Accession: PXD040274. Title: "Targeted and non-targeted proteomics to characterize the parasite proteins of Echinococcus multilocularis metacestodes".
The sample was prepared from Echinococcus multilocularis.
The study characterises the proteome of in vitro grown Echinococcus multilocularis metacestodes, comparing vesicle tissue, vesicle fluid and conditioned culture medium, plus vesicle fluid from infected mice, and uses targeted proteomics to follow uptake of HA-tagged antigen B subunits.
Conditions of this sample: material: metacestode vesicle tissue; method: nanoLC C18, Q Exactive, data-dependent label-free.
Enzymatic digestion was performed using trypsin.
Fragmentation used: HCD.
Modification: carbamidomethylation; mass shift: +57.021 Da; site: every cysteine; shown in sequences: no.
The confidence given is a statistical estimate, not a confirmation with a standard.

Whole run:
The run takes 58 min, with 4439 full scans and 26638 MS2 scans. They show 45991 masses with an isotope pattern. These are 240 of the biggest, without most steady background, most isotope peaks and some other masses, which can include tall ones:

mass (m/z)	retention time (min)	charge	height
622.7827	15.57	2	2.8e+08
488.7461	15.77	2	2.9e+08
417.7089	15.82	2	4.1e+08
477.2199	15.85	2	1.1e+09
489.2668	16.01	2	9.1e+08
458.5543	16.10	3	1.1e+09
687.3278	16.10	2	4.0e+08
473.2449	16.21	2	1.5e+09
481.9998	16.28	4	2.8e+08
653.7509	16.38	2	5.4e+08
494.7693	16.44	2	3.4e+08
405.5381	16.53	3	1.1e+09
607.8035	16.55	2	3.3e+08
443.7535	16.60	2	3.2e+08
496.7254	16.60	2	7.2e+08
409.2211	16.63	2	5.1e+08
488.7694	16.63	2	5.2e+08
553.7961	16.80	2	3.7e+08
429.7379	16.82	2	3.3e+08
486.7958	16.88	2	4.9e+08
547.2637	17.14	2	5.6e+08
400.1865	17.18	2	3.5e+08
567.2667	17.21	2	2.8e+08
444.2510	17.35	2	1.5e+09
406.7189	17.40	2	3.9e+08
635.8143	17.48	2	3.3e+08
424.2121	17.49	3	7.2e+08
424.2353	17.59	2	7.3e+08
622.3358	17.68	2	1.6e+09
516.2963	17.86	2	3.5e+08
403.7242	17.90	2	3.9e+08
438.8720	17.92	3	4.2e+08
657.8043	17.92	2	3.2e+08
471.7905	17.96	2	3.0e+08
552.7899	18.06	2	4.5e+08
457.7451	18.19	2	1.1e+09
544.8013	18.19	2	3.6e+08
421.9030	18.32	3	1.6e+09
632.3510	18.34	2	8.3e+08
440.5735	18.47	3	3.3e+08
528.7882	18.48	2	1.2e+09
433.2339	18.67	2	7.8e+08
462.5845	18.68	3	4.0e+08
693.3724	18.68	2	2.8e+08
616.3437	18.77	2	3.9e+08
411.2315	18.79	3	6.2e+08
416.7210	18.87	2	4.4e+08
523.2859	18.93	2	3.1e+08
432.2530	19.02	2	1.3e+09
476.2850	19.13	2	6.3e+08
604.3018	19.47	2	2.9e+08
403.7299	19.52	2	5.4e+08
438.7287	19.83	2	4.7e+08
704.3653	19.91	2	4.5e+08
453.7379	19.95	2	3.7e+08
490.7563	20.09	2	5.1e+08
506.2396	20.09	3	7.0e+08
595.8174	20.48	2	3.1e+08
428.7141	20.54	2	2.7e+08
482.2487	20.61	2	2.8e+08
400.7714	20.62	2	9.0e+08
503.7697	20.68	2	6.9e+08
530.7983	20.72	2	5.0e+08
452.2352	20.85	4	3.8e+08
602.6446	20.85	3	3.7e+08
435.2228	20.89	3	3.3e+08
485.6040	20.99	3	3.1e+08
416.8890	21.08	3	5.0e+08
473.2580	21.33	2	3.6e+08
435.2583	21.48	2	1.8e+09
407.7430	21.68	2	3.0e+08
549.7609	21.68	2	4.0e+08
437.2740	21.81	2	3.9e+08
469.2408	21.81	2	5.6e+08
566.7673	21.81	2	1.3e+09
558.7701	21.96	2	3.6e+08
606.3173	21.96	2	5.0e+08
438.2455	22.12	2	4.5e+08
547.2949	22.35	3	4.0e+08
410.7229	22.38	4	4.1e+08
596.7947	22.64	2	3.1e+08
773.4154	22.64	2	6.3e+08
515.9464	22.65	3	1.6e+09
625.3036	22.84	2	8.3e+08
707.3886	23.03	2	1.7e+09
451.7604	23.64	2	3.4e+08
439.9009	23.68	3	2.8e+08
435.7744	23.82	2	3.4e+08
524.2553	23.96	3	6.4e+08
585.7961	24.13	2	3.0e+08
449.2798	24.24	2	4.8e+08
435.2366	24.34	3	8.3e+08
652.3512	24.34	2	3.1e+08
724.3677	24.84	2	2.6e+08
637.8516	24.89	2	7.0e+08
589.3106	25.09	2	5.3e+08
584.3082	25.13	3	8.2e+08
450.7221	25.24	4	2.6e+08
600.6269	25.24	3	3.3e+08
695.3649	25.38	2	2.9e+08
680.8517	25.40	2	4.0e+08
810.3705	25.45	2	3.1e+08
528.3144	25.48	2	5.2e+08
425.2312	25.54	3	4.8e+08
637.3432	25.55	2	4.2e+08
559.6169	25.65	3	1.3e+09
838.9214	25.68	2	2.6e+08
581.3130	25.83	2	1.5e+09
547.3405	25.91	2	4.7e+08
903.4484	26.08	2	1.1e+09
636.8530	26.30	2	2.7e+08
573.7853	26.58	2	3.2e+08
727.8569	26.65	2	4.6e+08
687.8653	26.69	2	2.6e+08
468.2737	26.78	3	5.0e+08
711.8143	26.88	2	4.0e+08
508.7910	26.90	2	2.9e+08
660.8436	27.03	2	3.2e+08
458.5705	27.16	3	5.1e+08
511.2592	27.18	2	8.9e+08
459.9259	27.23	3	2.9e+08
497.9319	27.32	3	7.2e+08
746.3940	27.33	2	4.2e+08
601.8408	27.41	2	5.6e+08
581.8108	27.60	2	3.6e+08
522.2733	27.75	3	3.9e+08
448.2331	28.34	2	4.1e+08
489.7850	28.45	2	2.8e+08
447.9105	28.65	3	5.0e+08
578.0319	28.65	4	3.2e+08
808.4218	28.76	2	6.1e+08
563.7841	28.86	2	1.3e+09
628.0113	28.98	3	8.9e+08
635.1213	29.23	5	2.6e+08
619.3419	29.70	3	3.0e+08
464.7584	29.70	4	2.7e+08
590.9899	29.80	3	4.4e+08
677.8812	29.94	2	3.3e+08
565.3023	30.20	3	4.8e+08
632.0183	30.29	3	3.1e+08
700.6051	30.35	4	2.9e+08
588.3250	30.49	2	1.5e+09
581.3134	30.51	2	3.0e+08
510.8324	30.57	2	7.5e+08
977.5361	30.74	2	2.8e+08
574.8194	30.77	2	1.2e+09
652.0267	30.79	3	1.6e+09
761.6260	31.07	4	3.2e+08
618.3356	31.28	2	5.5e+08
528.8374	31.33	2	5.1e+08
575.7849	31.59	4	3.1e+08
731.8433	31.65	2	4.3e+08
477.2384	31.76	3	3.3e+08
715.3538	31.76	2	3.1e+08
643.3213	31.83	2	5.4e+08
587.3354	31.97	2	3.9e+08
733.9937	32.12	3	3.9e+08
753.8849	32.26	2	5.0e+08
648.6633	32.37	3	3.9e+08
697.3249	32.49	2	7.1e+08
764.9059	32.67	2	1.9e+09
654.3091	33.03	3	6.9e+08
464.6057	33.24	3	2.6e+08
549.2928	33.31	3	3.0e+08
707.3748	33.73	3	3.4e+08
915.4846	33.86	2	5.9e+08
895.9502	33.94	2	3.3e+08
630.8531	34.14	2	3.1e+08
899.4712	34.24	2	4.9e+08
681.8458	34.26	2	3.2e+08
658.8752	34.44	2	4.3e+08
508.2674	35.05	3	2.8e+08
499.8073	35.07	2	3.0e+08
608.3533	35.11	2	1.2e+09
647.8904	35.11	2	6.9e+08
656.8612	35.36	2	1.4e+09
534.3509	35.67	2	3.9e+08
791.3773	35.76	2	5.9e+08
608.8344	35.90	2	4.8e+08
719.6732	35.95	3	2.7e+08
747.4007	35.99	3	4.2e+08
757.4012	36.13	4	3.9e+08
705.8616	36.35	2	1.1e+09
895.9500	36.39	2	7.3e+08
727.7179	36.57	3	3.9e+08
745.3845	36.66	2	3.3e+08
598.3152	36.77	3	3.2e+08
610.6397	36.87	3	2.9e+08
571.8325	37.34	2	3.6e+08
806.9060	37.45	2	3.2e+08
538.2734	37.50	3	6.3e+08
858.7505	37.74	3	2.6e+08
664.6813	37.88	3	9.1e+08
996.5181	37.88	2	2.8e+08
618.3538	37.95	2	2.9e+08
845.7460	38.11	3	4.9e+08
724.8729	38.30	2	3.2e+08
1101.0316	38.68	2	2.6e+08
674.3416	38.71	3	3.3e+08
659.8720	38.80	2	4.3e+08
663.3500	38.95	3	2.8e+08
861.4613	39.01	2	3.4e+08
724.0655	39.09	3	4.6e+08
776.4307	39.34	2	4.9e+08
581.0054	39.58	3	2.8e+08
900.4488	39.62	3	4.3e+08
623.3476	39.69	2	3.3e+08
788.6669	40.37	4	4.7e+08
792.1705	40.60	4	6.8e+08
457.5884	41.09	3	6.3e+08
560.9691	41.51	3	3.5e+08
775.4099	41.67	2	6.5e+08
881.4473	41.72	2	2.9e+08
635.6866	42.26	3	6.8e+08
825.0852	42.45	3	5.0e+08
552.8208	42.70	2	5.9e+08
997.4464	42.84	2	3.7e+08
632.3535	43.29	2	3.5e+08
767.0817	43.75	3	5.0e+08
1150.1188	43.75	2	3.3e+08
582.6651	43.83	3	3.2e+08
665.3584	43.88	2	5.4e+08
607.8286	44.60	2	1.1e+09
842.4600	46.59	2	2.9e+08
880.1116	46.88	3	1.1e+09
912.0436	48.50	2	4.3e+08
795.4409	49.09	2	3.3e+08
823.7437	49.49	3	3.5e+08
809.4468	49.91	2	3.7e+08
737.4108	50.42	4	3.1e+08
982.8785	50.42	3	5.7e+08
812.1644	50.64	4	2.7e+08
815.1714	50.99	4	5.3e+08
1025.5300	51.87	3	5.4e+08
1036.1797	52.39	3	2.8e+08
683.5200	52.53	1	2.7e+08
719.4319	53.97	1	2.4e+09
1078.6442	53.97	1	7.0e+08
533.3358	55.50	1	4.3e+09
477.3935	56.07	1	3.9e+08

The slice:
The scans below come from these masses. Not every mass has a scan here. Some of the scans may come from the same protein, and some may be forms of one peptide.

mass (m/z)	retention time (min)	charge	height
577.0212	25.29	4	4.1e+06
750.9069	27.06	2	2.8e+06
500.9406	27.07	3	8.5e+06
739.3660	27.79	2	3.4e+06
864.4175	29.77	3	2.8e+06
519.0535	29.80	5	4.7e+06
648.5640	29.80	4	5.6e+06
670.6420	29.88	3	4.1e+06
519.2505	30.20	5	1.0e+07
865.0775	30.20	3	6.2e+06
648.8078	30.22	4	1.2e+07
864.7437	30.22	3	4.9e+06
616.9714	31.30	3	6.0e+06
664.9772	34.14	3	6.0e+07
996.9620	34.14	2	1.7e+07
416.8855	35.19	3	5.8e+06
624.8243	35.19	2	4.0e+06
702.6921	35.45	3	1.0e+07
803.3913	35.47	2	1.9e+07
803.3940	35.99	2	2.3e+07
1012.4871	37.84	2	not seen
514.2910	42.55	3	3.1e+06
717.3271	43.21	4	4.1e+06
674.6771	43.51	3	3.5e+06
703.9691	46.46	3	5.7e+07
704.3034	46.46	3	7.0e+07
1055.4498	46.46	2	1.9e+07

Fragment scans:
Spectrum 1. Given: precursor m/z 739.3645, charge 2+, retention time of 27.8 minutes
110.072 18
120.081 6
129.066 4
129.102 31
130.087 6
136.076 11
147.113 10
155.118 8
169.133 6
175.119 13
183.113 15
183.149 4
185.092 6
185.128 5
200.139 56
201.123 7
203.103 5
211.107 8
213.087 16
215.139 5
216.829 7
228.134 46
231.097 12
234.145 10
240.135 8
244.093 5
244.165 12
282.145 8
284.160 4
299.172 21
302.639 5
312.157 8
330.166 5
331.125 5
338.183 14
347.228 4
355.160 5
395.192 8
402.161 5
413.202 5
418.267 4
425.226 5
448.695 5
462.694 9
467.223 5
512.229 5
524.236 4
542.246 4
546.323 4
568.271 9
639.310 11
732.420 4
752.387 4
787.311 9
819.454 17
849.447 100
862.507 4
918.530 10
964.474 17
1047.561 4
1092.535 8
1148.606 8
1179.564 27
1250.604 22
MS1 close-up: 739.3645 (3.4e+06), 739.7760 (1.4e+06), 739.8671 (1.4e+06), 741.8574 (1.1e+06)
Fragment matches: 175.119 = y1 +R | 338.183 = y2 +Y | 467.223 = y3 +E | 568.271 = y4 +T | 639.310 = y5 +A | 752.387 = y6 +L | 849.447 = y7 +P | 425.226 = y7^2 | 964.474 = y8 +D | 1092.535 = y9 +Q | 1179.564 = y10 +S | 1250.604 = y11 +A | 228.134 = b2 +NL | 299.172 = b3 +A | 211.107 = b2-NH3 | 282.145 = b3-NH3 | 200.139 = a2 | 185.092 = internal DP-CO | 185.128 = internal LA | 203.103 = internal TE-CO | 213.087 = internal DP | 231.097 = internal TE | 244.093 = internal QD | 331.125 = internal SQD | 402.161 = internal ASQD | 136.076 = immonium Y
Proposed sequence: NLASQDPLATEYR (90%)
From: SNase domain containing protein (EmuJ_001073700, A0A068YLF1)

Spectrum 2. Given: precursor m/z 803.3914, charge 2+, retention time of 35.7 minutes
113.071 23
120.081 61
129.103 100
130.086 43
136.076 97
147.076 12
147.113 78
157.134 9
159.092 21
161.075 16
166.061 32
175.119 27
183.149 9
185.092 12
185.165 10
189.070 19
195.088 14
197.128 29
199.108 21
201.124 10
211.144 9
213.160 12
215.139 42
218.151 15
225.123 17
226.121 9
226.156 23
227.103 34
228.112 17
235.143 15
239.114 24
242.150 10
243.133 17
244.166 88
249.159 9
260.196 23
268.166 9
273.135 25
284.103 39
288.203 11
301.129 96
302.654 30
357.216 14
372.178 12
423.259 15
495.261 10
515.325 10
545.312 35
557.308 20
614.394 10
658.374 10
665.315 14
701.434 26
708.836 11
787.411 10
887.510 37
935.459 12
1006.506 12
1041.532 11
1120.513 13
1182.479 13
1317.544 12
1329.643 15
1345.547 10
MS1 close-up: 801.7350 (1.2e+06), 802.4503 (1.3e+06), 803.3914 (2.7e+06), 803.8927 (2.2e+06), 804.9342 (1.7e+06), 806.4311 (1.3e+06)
Fragment matches: 175.119 = y1 +R | 935.459 = y8 | 1006.506 = y9 +A | 242.150 = b2 +QL | 225.123 = b2-NH3 | 120.081 = immonium F | 159.092 = immonium W
Proposed sequence: QLWGDAGVQEAFER (55%)
From: Guanine nucleotide-binding protein G(s) subunit alpha (A0A068Y401), if the peptide is right

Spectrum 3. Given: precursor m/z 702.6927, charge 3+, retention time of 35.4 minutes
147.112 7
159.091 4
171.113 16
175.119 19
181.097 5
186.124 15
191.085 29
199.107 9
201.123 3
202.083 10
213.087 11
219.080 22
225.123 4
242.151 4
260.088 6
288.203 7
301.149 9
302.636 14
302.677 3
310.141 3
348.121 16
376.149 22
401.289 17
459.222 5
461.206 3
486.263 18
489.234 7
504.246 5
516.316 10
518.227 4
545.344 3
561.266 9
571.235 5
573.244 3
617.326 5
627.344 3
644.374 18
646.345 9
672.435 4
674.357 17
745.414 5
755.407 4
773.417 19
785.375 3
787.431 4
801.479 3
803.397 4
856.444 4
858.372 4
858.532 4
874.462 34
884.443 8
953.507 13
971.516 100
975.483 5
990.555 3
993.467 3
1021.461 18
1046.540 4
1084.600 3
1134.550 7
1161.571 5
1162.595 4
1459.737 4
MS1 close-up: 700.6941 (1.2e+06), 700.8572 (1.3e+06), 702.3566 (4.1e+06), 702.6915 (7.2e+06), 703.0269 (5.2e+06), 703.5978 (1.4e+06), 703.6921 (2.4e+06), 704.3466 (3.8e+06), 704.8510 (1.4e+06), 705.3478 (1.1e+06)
Fragment matches: 175.119 = y1 +R | 288.203 = y2 +L | 401.289 = y3 +I | 516.316 = y4 +D | 644.374 = y5 +Q | 773.417 = y6 +E | 874.462 = y7 +T | 971.516 = y8 +P | 486.263 = y8^2 | 1084.600 = y9 +I | 1459.737 = y12 +PDY | 219.080 = b2 +SM | 348.121 = b3 +E | 461.206 = b4 +L | 518.227 = b5 +G | 1021.461 = b9 | 1134.550 = b10 +I | 627.344 = y5-NH3 | 755.407 = y6-H2O | 856.444 = y7-H2O | 953.507 = y8-H2O | 191.085 = a2 | 993.467 = a9 | 171.113 = internal LG | 181.097 = internal PT-H2O | 186.124 = internal GK | 199.107 = internal PT | 213.087 = internal PD | 376.149 = internal PDY | 489.234 = internal PDYI | 504.246 = internal KPDY | 571.235 = internal PTEQD
Proposed sequence: SMELGKPDYIPTEQDILR via the M+1 peak (99%)
From: Guanine nucleotide-binding protein G(s) subunit alpha (A0A068Y401)

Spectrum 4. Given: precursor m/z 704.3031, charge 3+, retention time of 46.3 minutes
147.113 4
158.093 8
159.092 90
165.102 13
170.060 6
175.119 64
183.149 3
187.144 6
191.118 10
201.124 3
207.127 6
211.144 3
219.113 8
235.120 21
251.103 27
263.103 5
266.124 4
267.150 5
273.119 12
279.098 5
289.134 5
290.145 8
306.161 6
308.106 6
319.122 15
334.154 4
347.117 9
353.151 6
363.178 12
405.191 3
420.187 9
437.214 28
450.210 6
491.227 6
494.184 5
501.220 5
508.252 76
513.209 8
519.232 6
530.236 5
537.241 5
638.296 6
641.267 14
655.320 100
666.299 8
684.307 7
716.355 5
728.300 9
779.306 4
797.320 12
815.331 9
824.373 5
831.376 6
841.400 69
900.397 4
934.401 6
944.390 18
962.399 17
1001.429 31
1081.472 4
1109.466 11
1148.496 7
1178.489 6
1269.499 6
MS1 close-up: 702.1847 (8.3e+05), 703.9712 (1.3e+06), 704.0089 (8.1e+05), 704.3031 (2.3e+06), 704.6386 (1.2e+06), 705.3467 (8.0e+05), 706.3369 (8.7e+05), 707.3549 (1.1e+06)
Fragment matches: 175.119 = y1 +R | 290.145 = y2 +D | 437.214 = y3 +F | 219.113 = y3^2 | 508.252 = y4 +A | 655.320 = y5 +F | 841.400 = y6 +W | 1001.429 = y7 +C | 501.220 = y7^2 | 1148.496 = y8 +F | 279.098 = b2 +DY | 513.209 = b4 +PH | 641.267 = b5 +Q | 728.300 = b6 +S | 815.331 = b7 +S | 962.399 = b8 +F | 1109.466 = b9 +F | 1269.499 = b10 +C | 158.093 = y1-NH3 | 273.119 = y2-NH3 | 420.187 = y3-NH3 | 491.227 = y4-NH3 | 638.296 = y5-NH3 | 824.373 = y6-NH3 | 797.320 = b7-H2O | 944.390 = b8-H2O | 251.103 = a2 | 934.401 = a8 | 1081.472 = a9 | 235.120 = internal PH | 263.103 = internal FD | 266.124 = internal HQ | 306.161 = internal WF-CO | 308.106 = internal FC | 319.122 = internal CW-CO | 334.154 = internal WF | 347.117 = internal CW | 363.178 = internal PHQ | 405.191 = internal WFA | 450.210 = internal PHQS | 494.184 = internal FCW | 537.241 = internal PHQSS | 684.307 = internal PHQSSF | 159.092 = immonium W
Proposed sequence: DYPHQSSFFCWFAFDR via the M+1 peak (99%)
From: Phosphatase 2a inhibitor i2pp2a (EmuJ_000465500, A0A068XZ08)

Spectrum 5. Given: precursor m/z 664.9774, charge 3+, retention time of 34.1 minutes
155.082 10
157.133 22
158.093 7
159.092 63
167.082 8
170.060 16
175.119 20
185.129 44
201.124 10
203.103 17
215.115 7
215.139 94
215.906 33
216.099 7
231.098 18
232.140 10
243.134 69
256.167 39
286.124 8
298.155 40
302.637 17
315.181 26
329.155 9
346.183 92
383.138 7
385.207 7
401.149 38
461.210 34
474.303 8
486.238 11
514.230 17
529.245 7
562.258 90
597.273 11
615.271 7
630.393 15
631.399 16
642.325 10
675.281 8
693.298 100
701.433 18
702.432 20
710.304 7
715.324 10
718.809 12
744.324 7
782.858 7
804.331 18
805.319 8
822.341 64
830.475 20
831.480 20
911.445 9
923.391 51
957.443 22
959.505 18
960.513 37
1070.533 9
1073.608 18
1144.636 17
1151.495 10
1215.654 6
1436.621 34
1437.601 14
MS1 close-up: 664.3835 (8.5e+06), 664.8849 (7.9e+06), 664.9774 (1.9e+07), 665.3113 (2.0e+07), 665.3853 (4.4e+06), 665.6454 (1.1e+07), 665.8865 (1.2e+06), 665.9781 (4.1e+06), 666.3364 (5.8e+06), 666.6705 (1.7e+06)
Fragment matches: 175.119 = y1 +R | 232.140 = y2 +G | 346.183 = y3 +N | 461.210 = y4 +D | 562.258 = y5 +T | 693.298 = y6 +M | 822.341 = y7 +E | 923.391 = y8 +T | 1151.495 = y10 +DL | 1436.621 = y13 +PGM | 718.809 = y13^2 | 782.858 = y14^2 +K | 243.134 = b2 +IE | 957.443 = b8 | 1070.533 = b9 +L | 158.093 = y1-NH3 | 215.115 = y2-NH3 | 329.155 = y3-NH3 | 804.331 = y7-H2O | 805.319 = y7-NH3 | 710.304 = y13-NH3^2 | 215.139 = a2 | 155.082 = internal PG | 203.103 = internal TE-CO | 231.098 = internal TE | 286.124 = internal PGM | 315.181 = internal WK | 401.149 = internal PGMD | 514.230 = internal PGMDL | 159.092 = immonium W
Proposed sequence: IEWKPGMDLTEMTDNGR (99%)
From: Phosphatase 2a inhibitor i2pp2a (EmuJ_000465500, A0A068XZ08)

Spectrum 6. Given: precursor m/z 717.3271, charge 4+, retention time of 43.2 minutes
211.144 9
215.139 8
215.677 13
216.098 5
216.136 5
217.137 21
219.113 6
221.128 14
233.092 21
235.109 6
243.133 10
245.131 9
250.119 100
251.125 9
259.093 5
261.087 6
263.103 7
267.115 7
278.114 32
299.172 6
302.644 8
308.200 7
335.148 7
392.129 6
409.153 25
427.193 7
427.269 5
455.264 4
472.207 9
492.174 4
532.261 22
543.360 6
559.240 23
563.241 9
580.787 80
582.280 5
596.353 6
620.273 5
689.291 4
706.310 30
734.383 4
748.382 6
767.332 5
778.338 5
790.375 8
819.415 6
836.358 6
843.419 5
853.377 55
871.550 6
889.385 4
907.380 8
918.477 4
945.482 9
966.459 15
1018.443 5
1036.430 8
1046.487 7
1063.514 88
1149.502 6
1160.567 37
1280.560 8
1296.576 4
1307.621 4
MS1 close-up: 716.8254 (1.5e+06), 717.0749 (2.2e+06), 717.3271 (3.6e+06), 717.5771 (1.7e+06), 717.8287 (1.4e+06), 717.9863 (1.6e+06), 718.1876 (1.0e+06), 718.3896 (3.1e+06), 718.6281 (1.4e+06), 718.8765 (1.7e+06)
Fragment matches: 335.148 = y2 +CR | 472.207 = y3 +H | 559.240 = y4 +S | 706.310 = y5 +F | 853.377 = y6 +F | 427.193 = y6^2 | 966.459 = y7 +I | 1063.514 = y8 +P | 532.261 = y8^2 | 1160.567 = y9 +P | 580.787 = y9^2 | 1307.621 = y10 +F | 278.114 = b2 +NY | 409.153 = b3 +M | 836.358 = y6-NH3 | 1046.487 = y8-NH3 | 261.087 = b2-NH3 | 392.129 = b3-NH3 | 250.119 = a2 | 211.144 = internal PI | 215.139 = internal LE-CO | 216.136 = internal SK | 217.137 = internal ML-CO | 235.109 = internal FS | 243.133 = internal LE | 245.131 = internal ML | 259.093 = internal EE | 263.103 = internal DF | 308.200 = internal PPI | 455.264 = internal FPPI | 492.174 = internal NDFD
Proposed sequence: NYMLEEASKNDFDFPPIFFSHCR via the M+2 peak (95%)
From: Guanine nucleotide-binding protein G(s) subunit alpha (A0A068Y401)

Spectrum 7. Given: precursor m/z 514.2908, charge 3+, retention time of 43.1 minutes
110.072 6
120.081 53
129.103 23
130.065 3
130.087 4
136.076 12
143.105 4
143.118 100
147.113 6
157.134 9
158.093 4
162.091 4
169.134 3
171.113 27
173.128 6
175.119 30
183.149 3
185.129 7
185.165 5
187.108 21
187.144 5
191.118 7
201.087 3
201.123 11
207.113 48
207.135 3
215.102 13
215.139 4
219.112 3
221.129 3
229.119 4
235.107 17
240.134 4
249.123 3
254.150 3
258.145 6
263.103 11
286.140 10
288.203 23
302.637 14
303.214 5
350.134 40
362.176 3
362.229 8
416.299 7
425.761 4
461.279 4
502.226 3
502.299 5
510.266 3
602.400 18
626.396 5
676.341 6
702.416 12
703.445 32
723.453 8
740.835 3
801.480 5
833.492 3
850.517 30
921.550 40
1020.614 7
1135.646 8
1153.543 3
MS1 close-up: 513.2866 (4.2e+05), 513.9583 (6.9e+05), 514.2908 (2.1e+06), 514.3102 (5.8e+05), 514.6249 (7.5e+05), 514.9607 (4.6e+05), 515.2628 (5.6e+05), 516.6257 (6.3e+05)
Fragment matches: no assignments
Proposed sequence: unassigned
A peptide near this m/z would explain some peaks: GLSFDVAFTSVLKR (3+), giving 171.113 = b2 | 175.119 = y1 | 258.145 = b3 | 303.214 = y2 | 416.299 = y3 | 602.400 = y5 | 703.445 = y6 | 850.517 = y7 | 921.550 = y8 | 1020.614 = y9 | 1135.646 = y10

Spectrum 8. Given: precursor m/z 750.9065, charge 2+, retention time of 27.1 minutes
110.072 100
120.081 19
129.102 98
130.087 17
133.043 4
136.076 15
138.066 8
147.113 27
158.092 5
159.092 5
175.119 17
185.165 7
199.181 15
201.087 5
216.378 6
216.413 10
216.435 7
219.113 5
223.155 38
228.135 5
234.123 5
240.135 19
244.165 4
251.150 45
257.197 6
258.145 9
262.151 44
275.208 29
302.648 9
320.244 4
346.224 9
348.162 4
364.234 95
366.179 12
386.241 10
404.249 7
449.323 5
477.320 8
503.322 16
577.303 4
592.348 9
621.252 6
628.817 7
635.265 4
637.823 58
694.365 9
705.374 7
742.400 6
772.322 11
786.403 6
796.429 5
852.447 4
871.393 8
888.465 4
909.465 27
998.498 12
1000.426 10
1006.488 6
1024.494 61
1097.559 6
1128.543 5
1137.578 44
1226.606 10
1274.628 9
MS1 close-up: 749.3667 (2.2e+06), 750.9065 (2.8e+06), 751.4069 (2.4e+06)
Fragment matches: 147.113 = y1 +K | 275.208 = y2 +K | 404.249 = y3 +E | 503.322 = y4 +V | 705.374 = y6 +SD | 852.447 = y7 +F | 909.465 = y8 +G | 1024.494 = y9 +D | 1137.578 = y10 +I | 1274.628 = y11 +H | 637.823 = y11^2 | 694.365 = y12^2 +L | 364.234 = b3 +ILH | 477.320 = b4 +I | 592.348 = b5 +D | 796.429 = b7 +GF | 998.498 = b9 +SD | 1097.559 = b10 +V | 1226.606 = b11 +E | 129.102 = y1-H2O | 130.087 = y1-NH3 | 257.197 = y2-H2O | 386.241 = y3-H2O | 1006.488 = y9-H2O | 628.817 = y11-H2O^2 | 346.224 = b3-H2O | 199.181 = a2 | 449.323 = a4 | 742.400 = precursor-NH3^2 | 223.155 = internal LH-CO | 240.135 = internal EK-H2O | 251.150 = internal LH | 258.145 = internal EK | 366.179 = internal HID | 110.072 = immonium H | 120.081 = immonium F
Proposed sequence: ILHIDGFSDVEKK (99%)
From: Guanine nucleotide-binding protein G(s) subunit alpha (A0A068Y401)

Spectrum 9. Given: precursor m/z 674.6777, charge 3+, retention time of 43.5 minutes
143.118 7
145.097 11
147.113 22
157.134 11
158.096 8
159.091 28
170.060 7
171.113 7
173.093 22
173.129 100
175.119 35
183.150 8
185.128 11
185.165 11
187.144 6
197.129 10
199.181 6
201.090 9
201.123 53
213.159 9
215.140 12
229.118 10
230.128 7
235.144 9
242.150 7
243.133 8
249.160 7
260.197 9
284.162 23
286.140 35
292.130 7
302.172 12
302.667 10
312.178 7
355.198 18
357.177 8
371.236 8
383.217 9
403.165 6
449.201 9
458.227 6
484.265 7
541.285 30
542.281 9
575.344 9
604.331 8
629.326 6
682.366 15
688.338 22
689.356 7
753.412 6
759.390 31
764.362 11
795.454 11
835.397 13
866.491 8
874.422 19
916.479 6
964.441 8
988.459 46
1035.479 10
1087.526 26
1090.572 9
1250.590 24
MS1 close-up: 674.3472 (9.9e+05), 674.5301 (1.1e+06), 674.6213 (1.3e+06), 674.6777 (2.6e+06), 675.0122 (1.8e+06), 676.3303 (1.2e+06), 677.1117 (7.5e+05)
Fragment matches: 147.113 = y1 +K | 260.197 = y2 +I | 604.331 = y5 +SQE | 302.667 = y5^2 | 764.362 = y6 +C | 835.397 = y7 +A | 964.441 = y8 +E | 1035.479 = y9 +A | 243.133 = b2 +EL | 629.326 = b5-H2O | 215.140 = a2
Proposed sequence: ELYQLALGVAEACSQEIK (99%)
From: Leucine-rich repeat and WD repeat-containing protein 1 (EmuJ_001027400, A0A068YCR0)
Probable co-eluting peptide: SLTALGDIYVNDAFGTAHR (3+), giving 175.119 = y1 | 201.123 = b2 | 302.172 = b3 | 312.178 = y2 | 383.217 = y3 | 484.265 = y4 | 541.285 = y5 | 759.390 = y7 | 874.422 = y8 | 988.459 = y9 | 1087.526 = y10 | 1250.590 = y11

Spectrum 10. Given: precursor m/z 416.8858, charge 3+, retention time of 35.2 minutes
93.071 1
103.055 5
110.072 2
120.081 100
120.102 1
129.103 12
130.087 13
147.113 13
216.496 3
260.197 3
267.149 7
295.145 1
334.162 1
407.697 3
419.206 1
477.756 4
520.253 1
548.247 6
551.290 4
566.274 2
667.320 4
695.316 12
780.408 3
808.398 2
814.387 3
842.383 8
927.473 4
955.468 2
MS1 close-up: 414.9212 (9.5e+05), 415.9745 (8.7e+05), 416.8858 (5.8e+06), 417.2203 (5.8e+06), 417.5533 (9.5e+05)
Fragment matches: 147.113 = y1 +K | 260.197 = y2 +L | 477.756 = y7^2 | 551.290 = y8^2 +F | 295.145 = b2 +FF | 842.383 = b6 | 129.103 = y1-H2O | 130.087 = y1-NH3 | 267.149 = a2 | 814.387 = a6 | 419.206 = internal FRD | 548.247 = internal FRDE | 566.274 = internal FFRD | 120.081 = immonium F
Proposed sequence: FFFRDEFLK (99%)
From: Guanine nucleotide-binding protein G(s) subunit alpha (A0A068Y401)

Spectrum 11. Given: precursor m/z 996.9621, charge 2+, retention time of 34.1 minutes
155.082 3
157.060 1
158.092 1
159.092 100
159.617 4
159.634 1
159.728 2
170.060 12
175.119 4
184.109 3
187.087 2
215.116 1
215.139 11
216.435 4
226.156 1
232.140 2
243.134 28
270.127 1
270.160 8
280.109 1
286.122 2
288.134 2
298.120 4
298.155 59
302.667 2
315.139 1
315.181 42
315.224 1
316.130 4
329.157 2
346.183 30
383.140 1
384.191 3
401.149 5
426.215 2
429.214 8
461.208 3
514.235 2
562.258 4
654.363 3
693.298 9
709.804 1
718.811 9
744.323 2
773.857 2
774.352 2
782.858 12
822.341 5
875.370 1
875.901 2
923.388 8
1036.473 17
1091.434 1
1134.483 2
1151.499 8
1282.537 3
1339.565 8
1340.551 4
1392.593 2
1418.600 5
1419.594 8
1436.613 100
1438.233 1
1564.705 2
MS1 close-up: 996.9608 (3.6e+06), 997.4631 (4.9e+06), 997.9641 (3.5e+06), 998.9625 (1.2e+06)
Same neutral mass as scan 5, at another charge and at about the same time. Recurring here: that scan's y5, y6, y7, y8, y10, y13, y13^2 and y14^2.
Fragment matches: 175.119 = y1 +R | 232.140 = y2 +G | 346.183 = y3 +N | 461.208 = y4 +D | 562.258 = y5 +T | 693.298 = y6 +M | 822.341 = y7 +E | 923.388 = y8 +T | 1036.473 = y9 +L | 1151.499 = y10 +D | 1282.537 = y11 +M | 1339.565 = y12 +G | 1436.613 = y13 +P | 718.811 = y13^2 | 1564.705 = y14 +K | 782.858 = y14^2 | 875.901 = y15^2 +W | 243.134 = b2 +IE | 429.214 = b3 +W | 654.363 = b5 +KP | 158.092 = y1-NH3 | 215.116 = y2-NH3 | 329.157 = y3-NH3 | 1134.483 = y10-NH3 | 1418.600 = y13-H2O | 1419.594 = y13-NH3 | 709.804 = y13-H2O^2 | 773.857 = y14-H2O^2 | 774.352 = y14-NH3^2 | 215.139 = a2 | 155.082 = internal PG | 226.156 = internal KP | 286.122 = internal PGM | 288.134 = internal EW-CO | 298.120 = internal EW-H2O | 315.181 = internal WK | 316.130 = internal EW | 401.149 = internal PGMD | 514.235 = internal PGMDL | 159.092 = immonium W
Proposed sequence: IEWKPGMDLTEMTDNGR (99%)
From: Phosphatase 2a inhibitor i2pp2a (EmuJ_000465500, A0A068XZ08)

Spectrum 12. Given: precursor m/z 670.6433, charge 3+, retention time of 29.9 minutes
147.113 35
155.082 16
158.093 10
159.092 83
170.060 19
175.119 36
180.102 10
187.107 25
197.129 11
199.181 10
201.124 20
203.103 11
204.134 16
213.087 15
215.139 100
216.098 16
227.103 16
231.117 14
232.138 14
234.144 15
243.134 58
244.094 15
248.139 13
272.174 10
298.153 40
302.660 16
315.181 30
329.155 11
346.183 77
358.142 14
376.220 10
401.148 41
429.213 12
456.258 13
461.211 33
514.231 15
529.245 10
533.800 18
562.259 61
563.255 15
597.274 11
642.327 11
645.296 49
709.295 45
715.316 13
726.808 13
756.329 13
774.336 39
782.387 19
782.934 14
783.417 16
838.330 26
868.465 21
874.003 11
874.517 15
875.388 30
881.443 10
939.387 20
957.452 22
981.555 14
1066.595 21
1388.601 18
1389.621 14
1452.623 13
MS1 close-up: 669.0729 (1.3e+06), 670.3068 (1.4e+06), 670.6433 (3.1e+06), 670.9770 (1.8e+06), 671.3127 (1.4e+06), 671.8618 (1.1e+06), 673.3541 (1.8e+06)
Fragment matches: 175.119 = y1 +R | 232.138 = y2 +G | 346.183 = y3 +N | 461.211 = y4 +D | 562.259 = y5 +T | 709.295 = y6 +M(+15.99) | 838.330 = y7 +E | 939.387 = y8 +T | 1452.623 = y13 | 726.808 = y13^2 | 243.134 = b2 +IE | 429.213 = b3 +W | 957.452 = b8 | 158.093 = y1-NH3 | 329.155 = y3-NH3 | 645.296 = y6-CH4SO | 774.336 = y7-CH4SO | 875.388 = y15-NH3^2 | 215.139 = a2 | 155.082 = internal PG | 315.181 = internal WK | 401.148 = internal PGMD | 514.231 = internal PGMDL | 159.092 = immonium W
Proposed sequence: IEWKPGMDLTEM(+15.99)TDNGR via the M+1 peak (99%)
From: Phosphatase 2a inhibitor i2pp2a (EmuJ_000465500, A0A068XZ08)

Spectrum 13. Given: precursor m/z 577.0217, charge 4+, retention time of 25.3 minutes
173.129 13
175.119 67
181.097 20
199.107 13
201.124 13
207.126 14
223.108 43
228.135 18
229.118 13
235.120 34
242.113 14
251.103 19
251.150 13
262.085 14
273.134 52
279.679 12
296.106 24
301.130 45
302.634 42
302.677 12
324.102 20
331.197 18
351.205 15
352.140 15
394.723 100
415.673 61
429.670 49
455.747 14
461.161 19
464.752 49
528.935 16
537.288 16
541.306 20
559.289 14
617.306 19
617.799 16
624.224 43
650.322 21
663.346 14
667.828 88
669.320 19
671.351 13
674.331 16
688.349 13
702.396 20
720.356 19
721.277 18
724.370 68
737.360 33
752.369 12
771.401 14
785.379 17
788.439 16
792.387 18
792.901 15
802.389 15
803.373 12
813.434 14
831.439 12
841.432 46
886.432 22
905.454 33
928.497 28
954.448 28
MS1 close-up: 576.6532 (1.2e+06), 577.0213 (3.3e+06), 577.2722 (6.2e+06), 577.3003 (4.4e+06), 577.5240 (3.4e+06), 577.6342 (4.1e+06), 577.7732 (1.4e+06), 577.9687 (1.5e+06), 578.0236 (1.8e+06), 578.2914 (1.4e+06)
Fragment matches: 175.119 = y1 +R | 279.679 = y4^2 +NIR | 788.439 = y6 +TE | 394.723 = y6^2 | 537.288 = y9^2 +AVD | 617.306 = y10^2 +C | 667.828 = y11^2 +T | 724.370 = y12^2 +L | 792.901 = y13^2 +H | 528.935 = y13^3 | 841.432 = y14^2 +P | 301.130 = b2 +HY | 461.161 = b3 +C | 624.224 = b4 +Y | 721.277 = b5 +P | 429.670 = b6^2 +H | 886.432 = y7-NH3 | 352.140 = b5-H2O^2 | 273.134 = a2 | 207.126 = internal PH-CO | 228.135 = internal NI | 235.120 = internal PH | 251.150 = internal HL | 262.085 = internal TC | 296.106 = internal YC-CO | 324.102 = internal YC
Proposed sequence: HYCYPHLTCAVDTENIRR (99%)
From: Guanine nucleotide-binding protein G(s) subunit alpha (A0A068Y401)

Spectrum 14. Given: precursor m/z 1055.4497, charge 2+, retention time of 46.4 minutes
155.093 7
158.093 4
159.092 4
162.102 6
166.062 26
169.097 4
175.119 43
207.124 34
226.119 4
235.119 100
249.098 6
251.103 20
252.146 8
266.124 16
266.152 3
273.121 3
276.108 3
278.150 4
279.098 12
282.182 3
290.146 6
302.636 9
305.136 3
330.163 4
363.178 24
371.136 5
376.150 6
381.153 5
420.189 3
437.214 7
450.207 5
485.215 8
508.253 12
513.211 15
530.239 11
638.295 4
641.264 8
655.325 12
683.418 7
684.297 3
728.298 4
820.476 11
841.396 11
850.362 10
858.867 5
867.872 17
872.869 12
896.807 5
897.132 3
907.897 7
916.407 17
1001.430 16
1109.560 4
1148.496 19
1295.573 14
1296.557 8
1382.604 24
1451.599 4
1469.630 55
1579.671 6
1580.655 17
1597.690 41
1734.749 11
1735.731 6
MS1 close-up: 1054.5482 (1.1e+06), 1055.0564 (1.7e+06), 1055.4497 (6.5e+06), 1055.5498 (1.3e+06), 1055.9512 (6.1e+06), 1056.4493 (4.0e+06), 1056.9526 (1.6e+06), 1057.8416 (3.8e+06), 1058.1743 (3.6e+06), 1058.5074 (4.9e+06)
Fragment matches: 175.119 = y1 +R | 290.146 = y2 +D | 437.214 = y3 +F | 508.253 = y4 +A | 655.325 = y5 +F | 841.396 = y6 +W | 1001.430 = y7 +C | 1148.496 = y8 +F | 1295.573 = y9 +F | 1382.604 = y10 +S | 1469.630 = y11 +S | 1597.690 = y12 +Q | 1734.749 = y13 +H | 867.872 = y13^2 | 916.407 = y14^2 +P | 279.098 = b2 +DY | 376.150 = b3 +P | 513.211 = b4 +H | 641.264 = b5 +Q | 728.298 = b6 +S | 158.093 = y1-NH3 | 273.121 = y2-NH3 | 420.189 = y3-NH3 | 638.295 = y5-NH3 | 1579.671 = y12-H2O | 1580.655 = y12-NH3 | 858.867 = y13-H2O^2 | 907.897 = y14-NH3^2 | 251.103 = a2 | 485.215 = a4 | 207.124 = internal PH-CO | 235.119 = internal PH | 266.124 = internal HQ | 363.178 = internal PHQ | 450.207 = internal PHQS | 159.092 = immonium W
Proposed sequence: DYPHQSSFFCWFAFDR (99%)
From: Phosphatase 2a inhibitor i2pp2a (EmuJ_000465500, A0A068XZ08)

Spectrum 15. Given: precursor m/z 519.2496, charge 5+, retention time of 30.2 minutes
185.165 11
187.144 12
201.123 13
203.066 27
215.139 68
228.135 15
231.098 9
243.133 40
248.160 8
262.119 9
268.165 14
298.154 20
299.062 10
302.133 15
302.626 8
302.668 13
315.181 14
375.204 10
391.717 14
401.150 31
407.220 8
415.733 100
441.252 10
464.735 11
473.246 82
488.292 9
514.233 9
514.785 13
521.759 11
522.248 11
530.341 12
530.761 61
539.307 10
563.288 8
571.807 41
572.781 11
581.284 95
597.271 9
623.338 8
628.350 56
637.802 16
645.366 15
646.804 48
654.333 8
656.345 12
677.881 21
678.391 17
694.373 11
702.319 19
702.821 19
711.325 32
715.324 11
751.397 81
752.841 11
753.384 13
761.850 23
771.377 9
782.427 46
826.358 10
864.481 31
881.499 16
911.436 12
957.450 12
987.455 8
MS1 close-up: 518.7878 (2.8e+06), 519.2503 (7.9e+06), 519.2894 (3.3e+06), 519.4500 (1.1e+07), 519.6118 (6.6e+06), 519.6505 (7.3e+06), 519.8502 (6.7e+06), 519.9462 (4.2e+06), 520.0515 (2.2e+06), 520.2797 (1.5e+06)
Fragment matches: 488.292 = y4 | 415.733 = y7^2 +GRE | 473.246 = y8^2 +N(+0.98) | 530.761 = y9^2 +D | 581.284 = y10^2 +T | 646.804 = y11^2 +M | 711.325 = y12^2 +E | 761.850 = y13^2 +T | 243.133 = b2 +IE | 957.450 = b8 | 702.319 = b18^3 | 407.220 = y7-NH3^2 | 464.735 = y8-NH3^2 | 521.759 = y9-H2O^2 | 522.248 = y9-NH3^2 | 637.802 = y11-H2O^2 | 752.841 = y13-H2O^2 | 215.139 = a2 | 231.098 = internal TE | 315.181 = internal WK | 401.150 = internal PGMD | 514.233 = internal PGMDL
Proposed sequence: IEWKPGMDLTEMTDN(+0.98)GREGQKR (90%)
From: Phosphatase 2a inhibitor i2pp2a (EmuJ_000465500, A0A068XZ08)

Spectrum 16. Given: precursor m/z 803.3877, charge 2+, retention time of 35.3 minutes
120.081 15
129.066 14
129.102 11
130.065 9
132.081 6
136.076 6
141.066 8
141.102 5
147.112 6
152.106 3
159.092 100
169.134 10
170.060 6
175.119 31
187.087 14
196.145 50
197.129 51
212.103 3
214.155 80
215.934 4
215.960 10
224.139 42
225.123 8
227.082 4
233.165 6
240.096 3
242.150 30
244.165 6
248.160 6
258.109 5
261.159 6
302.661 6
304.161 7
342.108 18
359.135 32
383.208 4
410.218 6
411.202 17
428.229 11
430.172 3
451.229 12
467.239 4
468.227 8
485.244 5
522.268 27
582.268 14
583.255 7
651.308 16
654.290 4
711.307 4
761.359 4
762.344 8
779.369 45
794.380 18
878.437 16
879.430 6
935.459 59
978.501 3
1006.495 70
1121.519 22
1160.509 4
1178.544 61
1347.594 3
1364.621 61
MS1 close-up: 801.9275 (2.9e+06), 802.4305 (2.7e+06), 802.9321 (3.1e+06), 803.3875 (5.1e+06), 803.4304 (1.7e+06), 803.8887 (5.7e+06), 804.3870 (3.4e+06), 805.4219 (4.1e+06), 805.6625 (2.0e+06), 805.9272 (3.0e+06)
Fragment matches: 175.119 = y1 +R | 304.161 = y2 +E | 451.229 = y3 +F | 522.268 = y4 +A | 651.308 = y5 +E | 779.369 = y6 +Q | 878.437 = y7 +V | 935.459 = y8 +G | 1006.495 = y9 +A | 1121.519 = y10 +D | 1178.544 = y11 +G | 1364.621 = y12 +W | 242.150 = b2 +QL | 428.229 = b3 +W | 761.359 = y6-H2O | 762.344 = y6-NH3 | 1347.594 = y12-NH3 | 224.139 = b2-H2O | 225.123 = b2-NH3 | 410.218 = b3-H2O | 411.202 = b3-NH3 | 467.239 = b4-H2O | 582.268 = b5-H2O | 583.255 = b5-NH3 | 654.290 = b6-NH3 | 711.307 = b7-NH3 | 214.155 = a2 | 794.380 = precursor-H2O^2 | 129.066 = internal AG | 240.096 = internal QE-H2O | 258.109 = internal QE | 359.135 = internal WGD | 430.172 = internal WGDA | 120.081 = immonium F | 159.092 = immonium W
Proposed sequence: QLWGDAGVQEAFER (99%)
From: Guanine nucleotide-binding protein G(s) subunit alpha (A0A068Y401)

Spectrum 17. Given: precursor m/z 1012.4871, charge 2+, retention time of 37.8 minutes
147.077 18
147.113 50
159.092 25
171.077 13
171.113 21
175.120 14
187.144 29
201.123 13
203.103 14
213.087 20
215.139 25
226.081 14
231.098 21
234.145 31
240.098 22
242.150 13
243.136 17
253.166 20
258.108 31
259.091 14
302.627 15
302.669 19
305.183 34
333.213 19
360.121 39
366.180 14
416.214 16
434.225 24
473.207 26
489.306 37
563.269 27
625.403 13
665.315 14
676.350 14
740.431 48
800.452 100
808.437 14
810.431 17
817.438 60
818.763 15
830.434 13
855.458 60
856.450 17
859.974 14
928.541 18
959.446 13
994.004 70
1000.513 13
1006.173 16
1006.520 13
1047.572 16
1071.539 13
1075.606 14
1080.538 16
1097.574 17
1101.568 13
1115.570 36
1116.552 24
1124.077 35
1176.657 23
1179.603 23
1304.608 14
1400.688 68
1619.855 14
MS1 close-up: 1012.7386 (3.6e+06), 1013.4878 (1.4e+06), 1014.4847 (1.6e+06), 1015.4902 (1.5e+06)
Fragment matches: 147.113 = y1 +K | 234.145 = y2 +S | 305.183 = y3 +A | 434.225 = y4 +E | 563.269 = y5 +E | 676.350 = y6 +L | 416.214 = y4-H2O
Proposed sequence: NPENTPIRNYM(+15.99)LEEASK via the M+2 peak (70%) / N(+0.98)PENTPIRNYM(+15.99)LEEASK via the M+1 peak (5%)
From: Guanine nucleotide-binding protein G(s) subunit alpha (A0A068Y401), if the peptide is right

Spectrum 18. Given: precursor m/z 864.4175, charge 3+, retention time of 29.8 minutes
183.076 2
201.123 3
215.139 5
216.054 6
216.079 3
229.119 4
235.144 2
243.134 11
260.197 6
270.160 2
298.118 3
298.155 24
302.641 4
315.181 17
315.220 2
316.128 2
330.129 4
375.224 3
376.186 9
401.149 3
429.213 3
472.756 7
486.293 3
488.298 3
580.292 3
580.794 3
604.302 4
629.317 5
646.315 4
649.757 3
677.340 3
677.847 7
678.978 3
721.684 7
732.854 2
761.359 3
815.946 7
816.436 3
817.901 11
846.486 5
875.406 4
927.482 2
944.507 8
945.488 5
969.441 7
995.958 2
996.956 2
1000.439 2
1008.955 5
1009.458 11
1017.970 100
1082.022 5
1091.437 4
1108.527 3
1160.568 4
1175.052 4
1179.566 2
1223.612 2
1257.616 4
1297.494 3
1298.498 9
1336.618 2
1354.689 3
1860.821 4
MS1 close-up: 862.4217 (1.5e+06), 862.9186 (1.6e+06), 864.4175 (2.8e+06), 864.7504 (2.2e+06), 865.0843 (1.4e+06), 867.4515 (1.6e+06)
Relative to scan 15, the neutral mass is about 0.98 Da lighter. The peaks in common include that scan's b2 and y4. Shifted by that mass, divided by the ion's charge: scan 15's y8^2 to 472.756, y10^2 to 580.794, y11^2 to 646.315, y13^2 to 761.359.
Fragment matches: 488.298 = y4 | 944.507 = y8 | 472.756 = y8^2 | 1160.568 = y10 +TD | 580.794 = y10^2 | 646.315 = y11^2 +M | 761.359 = y13^2 +TE | 817.901 = y14^2 +L | 875.406 = y15^2 +D | 969.441 = y17^2 +GM | 1017.970 = y18^2 +P | 1082.022 = y19^2 +K | 721.684 = y19^3 | 1175.052 = y20^2 +W | 243.134 = b2 +IE | 429.213 = b3 +W | 927.482 = y8-NH3 | 1008.955 = y18-H2O^2 | 1009.458 = y18-NH3^2 | 215.139 = a2 | 201.123 = internal DL-CO | 229.119 = internal DL | 298.118 = internal EW-H2O | 315.181 = internal WK | 316.128 = internal EW | 401.149 = internal PGMD
Proposed sequence: IEWKPGMDLTEMTDNGREGQKR (99%)
From: Phosphatase 2a inhibitor i2pp2a (EmuJ_000465500, A0A068XZ08)

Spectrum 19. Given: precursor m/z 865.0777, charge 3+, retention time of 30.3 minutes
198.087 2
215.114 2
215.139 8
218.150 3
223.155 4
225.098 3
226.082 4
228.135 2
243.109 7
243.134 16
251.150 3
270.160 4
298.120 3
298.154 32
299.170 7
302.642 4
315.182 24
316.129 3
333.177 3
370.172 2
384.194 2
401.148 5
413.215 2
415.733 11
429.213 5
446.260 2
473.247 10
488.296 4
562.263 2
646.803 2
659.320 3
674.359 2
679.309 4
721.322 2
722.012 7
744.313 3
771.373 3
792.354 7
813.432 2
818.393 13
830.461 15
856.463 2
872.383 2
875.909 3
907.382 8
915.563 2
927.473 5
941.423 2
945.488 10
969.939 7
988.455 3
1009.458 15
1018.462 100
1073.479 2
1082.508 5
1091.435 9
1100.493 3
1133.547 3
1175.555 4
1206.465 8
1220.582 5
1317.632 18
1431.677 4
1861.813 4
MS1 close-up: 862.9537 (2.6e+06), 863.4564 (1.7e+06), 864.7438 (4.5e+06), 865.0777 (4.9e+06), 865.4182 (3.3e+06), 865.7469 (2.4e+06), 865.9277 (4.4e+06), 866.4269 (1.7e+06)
Fragment matches: 488.296 = y4 | 830.461 = y7 +GRE | 415.733 = y7^2 | 945.488 = y8 +N(+0.98) | 473.247 = y8^2 | 646.803 = y11^2 +MTD | 818.393 = y14^2 +LTE | 875.909 = y15^2 +D | 941.423 = y16^2 +M | 969.939 = y17^2 +G | 1018.462 = y18^2 +P | 1082.508 = y19^2 +K | 722.012 = y19^3 | 1175.555 = y20^2 +W | 243.134 = b2 +IE | 429.213 = b3 +W | 1431.677 = b12 | 988.455 = b17^2 | 813.432 = y7-NH3 | 927.473 = y8-H2O | 1009.458 = y18-H2O^2 | 215.139 = a2 | 298.120 = internal EW-H2O | 315.182 = internal WK | 316.129 = internal EW | 401.148 = internal PGMD
Proposed sequence: IEWKPGMDLTEMTDN(+0.98)GREGQKR via the M+1 peak (50%)
From: Phosphatase 2a inhibitor i2pp2a (EmuJ_000465500, A0A068XZ08), if the peptide is right

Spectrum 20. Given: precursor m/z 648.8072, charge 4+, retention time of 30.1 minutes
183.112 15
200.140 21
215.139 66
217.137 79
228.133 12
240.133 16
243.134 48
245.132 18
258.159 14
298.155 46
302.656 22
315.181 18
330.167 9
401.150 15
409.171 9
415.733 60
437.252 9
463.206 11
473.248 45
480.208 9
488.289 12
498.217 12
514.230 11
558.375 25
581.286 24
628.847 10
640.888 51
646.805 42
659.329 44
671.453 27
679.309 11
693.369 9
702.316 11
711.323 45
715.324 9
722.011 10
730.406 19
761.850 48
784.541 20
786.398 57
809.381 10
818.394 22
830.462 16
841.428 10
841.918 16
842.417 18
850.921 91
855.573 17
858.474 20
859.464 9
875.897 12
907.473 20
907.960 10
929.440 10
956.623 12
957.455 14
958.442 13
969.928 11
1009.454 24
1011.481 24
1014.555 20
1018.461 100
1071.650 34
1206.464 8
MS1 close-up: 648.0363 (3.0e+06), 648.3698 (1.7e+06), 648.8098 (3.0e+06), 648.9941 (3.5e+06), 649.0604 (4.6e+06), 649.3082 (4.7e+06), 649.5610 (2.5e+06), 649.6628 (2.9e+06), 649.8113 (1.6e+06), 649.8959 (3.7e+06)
The same neutral mass as scan 15, at another charge and at about the same time. Recurring here: that scan's b18^3, y4, y7^2, y8^2, y10^2, y11^2, y12^2 and y13^2.
Fragment matches: 488.289 = y4 | 830.462 = y7 +GRE | 415.733 = y7^2 | 473.248 = y8^2 +N(+0.98) | 581.286 = y10^2 +TD | 646.805 = y11^2 +M | 711.323 = y12^2 +E | 761.850 = y13^2 +T | 818.394 = y14^2 +L | 875.897 = y15^2 +D | 969.928 = y17^2 +GM | 1018.461 = y18^2 +P | 679.309 = y18^3 | 722.011 = y19^3 +K | 243.134 = b2 +IE | 842.417 = b7 | 957.455 = b8 +D | 702.316 = b18^3 | 809.381 = y14-H2O^2 | 1009.454 = y18-H2O^2 | 693.369 = b6-H2O | 215.139 = a2 | 315.181 = internal WK | 330.167 = internal DLT | 401.150 = internal PGMD | 514.230 = internal PGMDL
Proposed sequence: IEWKPGMDLTEMTDN(+0.98)GREGQKR (99%)
From: Phosphatase 2a inhibitor i2pp2a (EmuJ_000465500, A0A068XZ08)

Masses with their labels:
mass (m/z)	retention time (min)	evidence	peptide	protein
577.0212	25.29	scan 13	HYCYPHLTCAVDTENIRR	Guanine nucleotide-binding protein G(s) subunit alpha (A0A068Y401)
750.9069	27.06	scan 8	ILHIDGFSDVEKK	Guanine nucleotide-binding protein G(s) subunit alpha (A0A068Y401)
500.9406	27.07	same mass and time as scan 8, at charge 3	ILHIDGFSDVEKK	Guanine nucleotide-binding protein G(s) subunit alpha (A0A068Y401)
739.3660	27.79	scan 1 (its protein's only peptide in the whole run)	NLASQDPLATEYR	SNase domain containing protein (A0A068YLF1) (rests on one peptide)
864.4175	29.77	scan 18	IEWKPGMDLTEMTDNGREGQKR	Phosphatase 2a inhibitor i2pp2a (A0A068XZ08)
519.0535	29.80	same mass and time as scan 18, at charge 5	IEWKPGMDLTEMTDNGREGQKR	Phosphatase 2a inhibitor i2pp2a (A0A068XZ08)
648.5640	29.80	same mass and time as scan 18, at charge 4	IEWKPGMDLTEMTDNGREGQKR	Phosphatase 2a inhibitor i2pp2a (A0A068XZ08)
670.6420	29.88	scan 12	IEWKPGMDLTEM(+15.99)TDNGR via the M+1 peak	Phosphatase 2a inhibitor i2pp2a (A0A068XZ08)
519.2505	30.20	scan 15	IEWKPGMDLTEMTDN(+0.98)GREGQKR	Phosphatase 2a inhibitor i2pp2a (A0A068XZ08)
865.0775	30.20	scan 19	IEWKPGMDLTEMTDN(+0.98)GREGQKR via the M+1 peak (only a guess)	Phosphatase 2a inhibitor i2pp2a (A0A068XZ08), if the peptide is right
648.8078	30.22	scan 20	IEWKPGMDLTEMTDN(+0.98)GREGQKR	Phosphatase 2a inhibitor i2pp2a (A0A068XZ08)
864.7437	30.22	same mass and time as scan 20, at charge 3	IEWKPGMDLTEMTDN(+0.98)GREGQKR	Phosphatase 2a inhibitor i2pp2a (A0A068XZ08)
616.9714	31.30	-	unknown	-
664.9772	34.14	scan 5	IEWKPGMDLTEMTDNGR	Phosphatase 2a inhibitor i2pp2a (A0A068XZ08)
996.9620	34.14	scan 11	IEWKPGMDLTEMTDNGR	Phosphatase 2a inhibitor i2pp2a (A0A068XZ08)
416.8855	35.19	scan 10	FFFRDEFLK	Guanine nucleotide-binding protein G(s) subunit alpha (A0A068Y401)
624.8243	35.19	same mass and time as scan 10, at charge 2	FFFRDEFLK	Guanine nucleotide-binding protein G(s) subunit alpha (A0A068Y401)
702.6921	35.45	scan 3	SMELGKPDYIPTEQDILR via the M+1 peak	Guanine nucleotide-binding protein G(s) subunit alpha (A0A068Y401)
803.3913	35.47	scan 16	QLWGDAGVQEAFER	Guanine nucleotide-binding protein G(s) subunit alpha (A0A068Y401)
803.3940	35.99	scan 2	QLWGDAGVQEAFER (uncertain)	Guanine nucleotide-binding protein G(s) subunit alpha (A0A068Y401), if the peptide is right
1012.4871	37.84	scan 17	NPENTPIRNYM(+15.99)LEEASK via the M+2 peak (uncertain)	Guanine nucleotide-binding protein G(s) subunit alpha (A0A068Y401), if the peptide is right
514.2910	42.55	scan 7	unknown	-
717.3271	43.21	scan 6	NYMLEEASKNDFDFPPIFFSHCR via the M+2 peak	Guanine nucleotide-binding protein G(s) subunit alpha (A0A068Y401)
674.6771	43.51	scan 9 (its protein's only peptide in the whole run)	ELYQLALGVAEACSQEIK	Leucine-rich repeat and WD repeat-containing protein 1 (A0A068YCR0) (rests on one peptide)
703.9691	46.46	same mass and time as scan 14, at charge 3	DYPHQSSFFCWFAFDR	Phosphatase 2a inhibitor i2pp2a (A0A068XZ08)
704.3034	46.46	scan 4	DYPHQSSFFCWFAFDR via the M+1 peak	Phosphatase 2a inhibitor i2pp2a (A0A068XZ08)
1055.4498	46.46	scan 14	DYPHQSSFFCWFAFDR	Phosphatase 2a inhibitor i2pp2a (A0A068XZ08)

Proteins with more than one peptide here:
- Scans 3, 6, 8, 10, 13 and 16: 6 peptides of Guanine nucleotide-binding protein G(s) subunit alpha (A0A068Y401). These scans cover residues 61-73, 113-149, 166-183, 324-332 and 342-359 of its 379 residues. Scans 2 and 17 may belong here too.
- Scans 4, 5, 11, 12, 14, 15, 18 and 20: 3 peptides of Phosphatase 2a inhibitor i2pp2a (EmuJ_000465500, A0A068XZ08). These scans cover residues 191-228 of its 300 residues. Scan 19 may belong here too.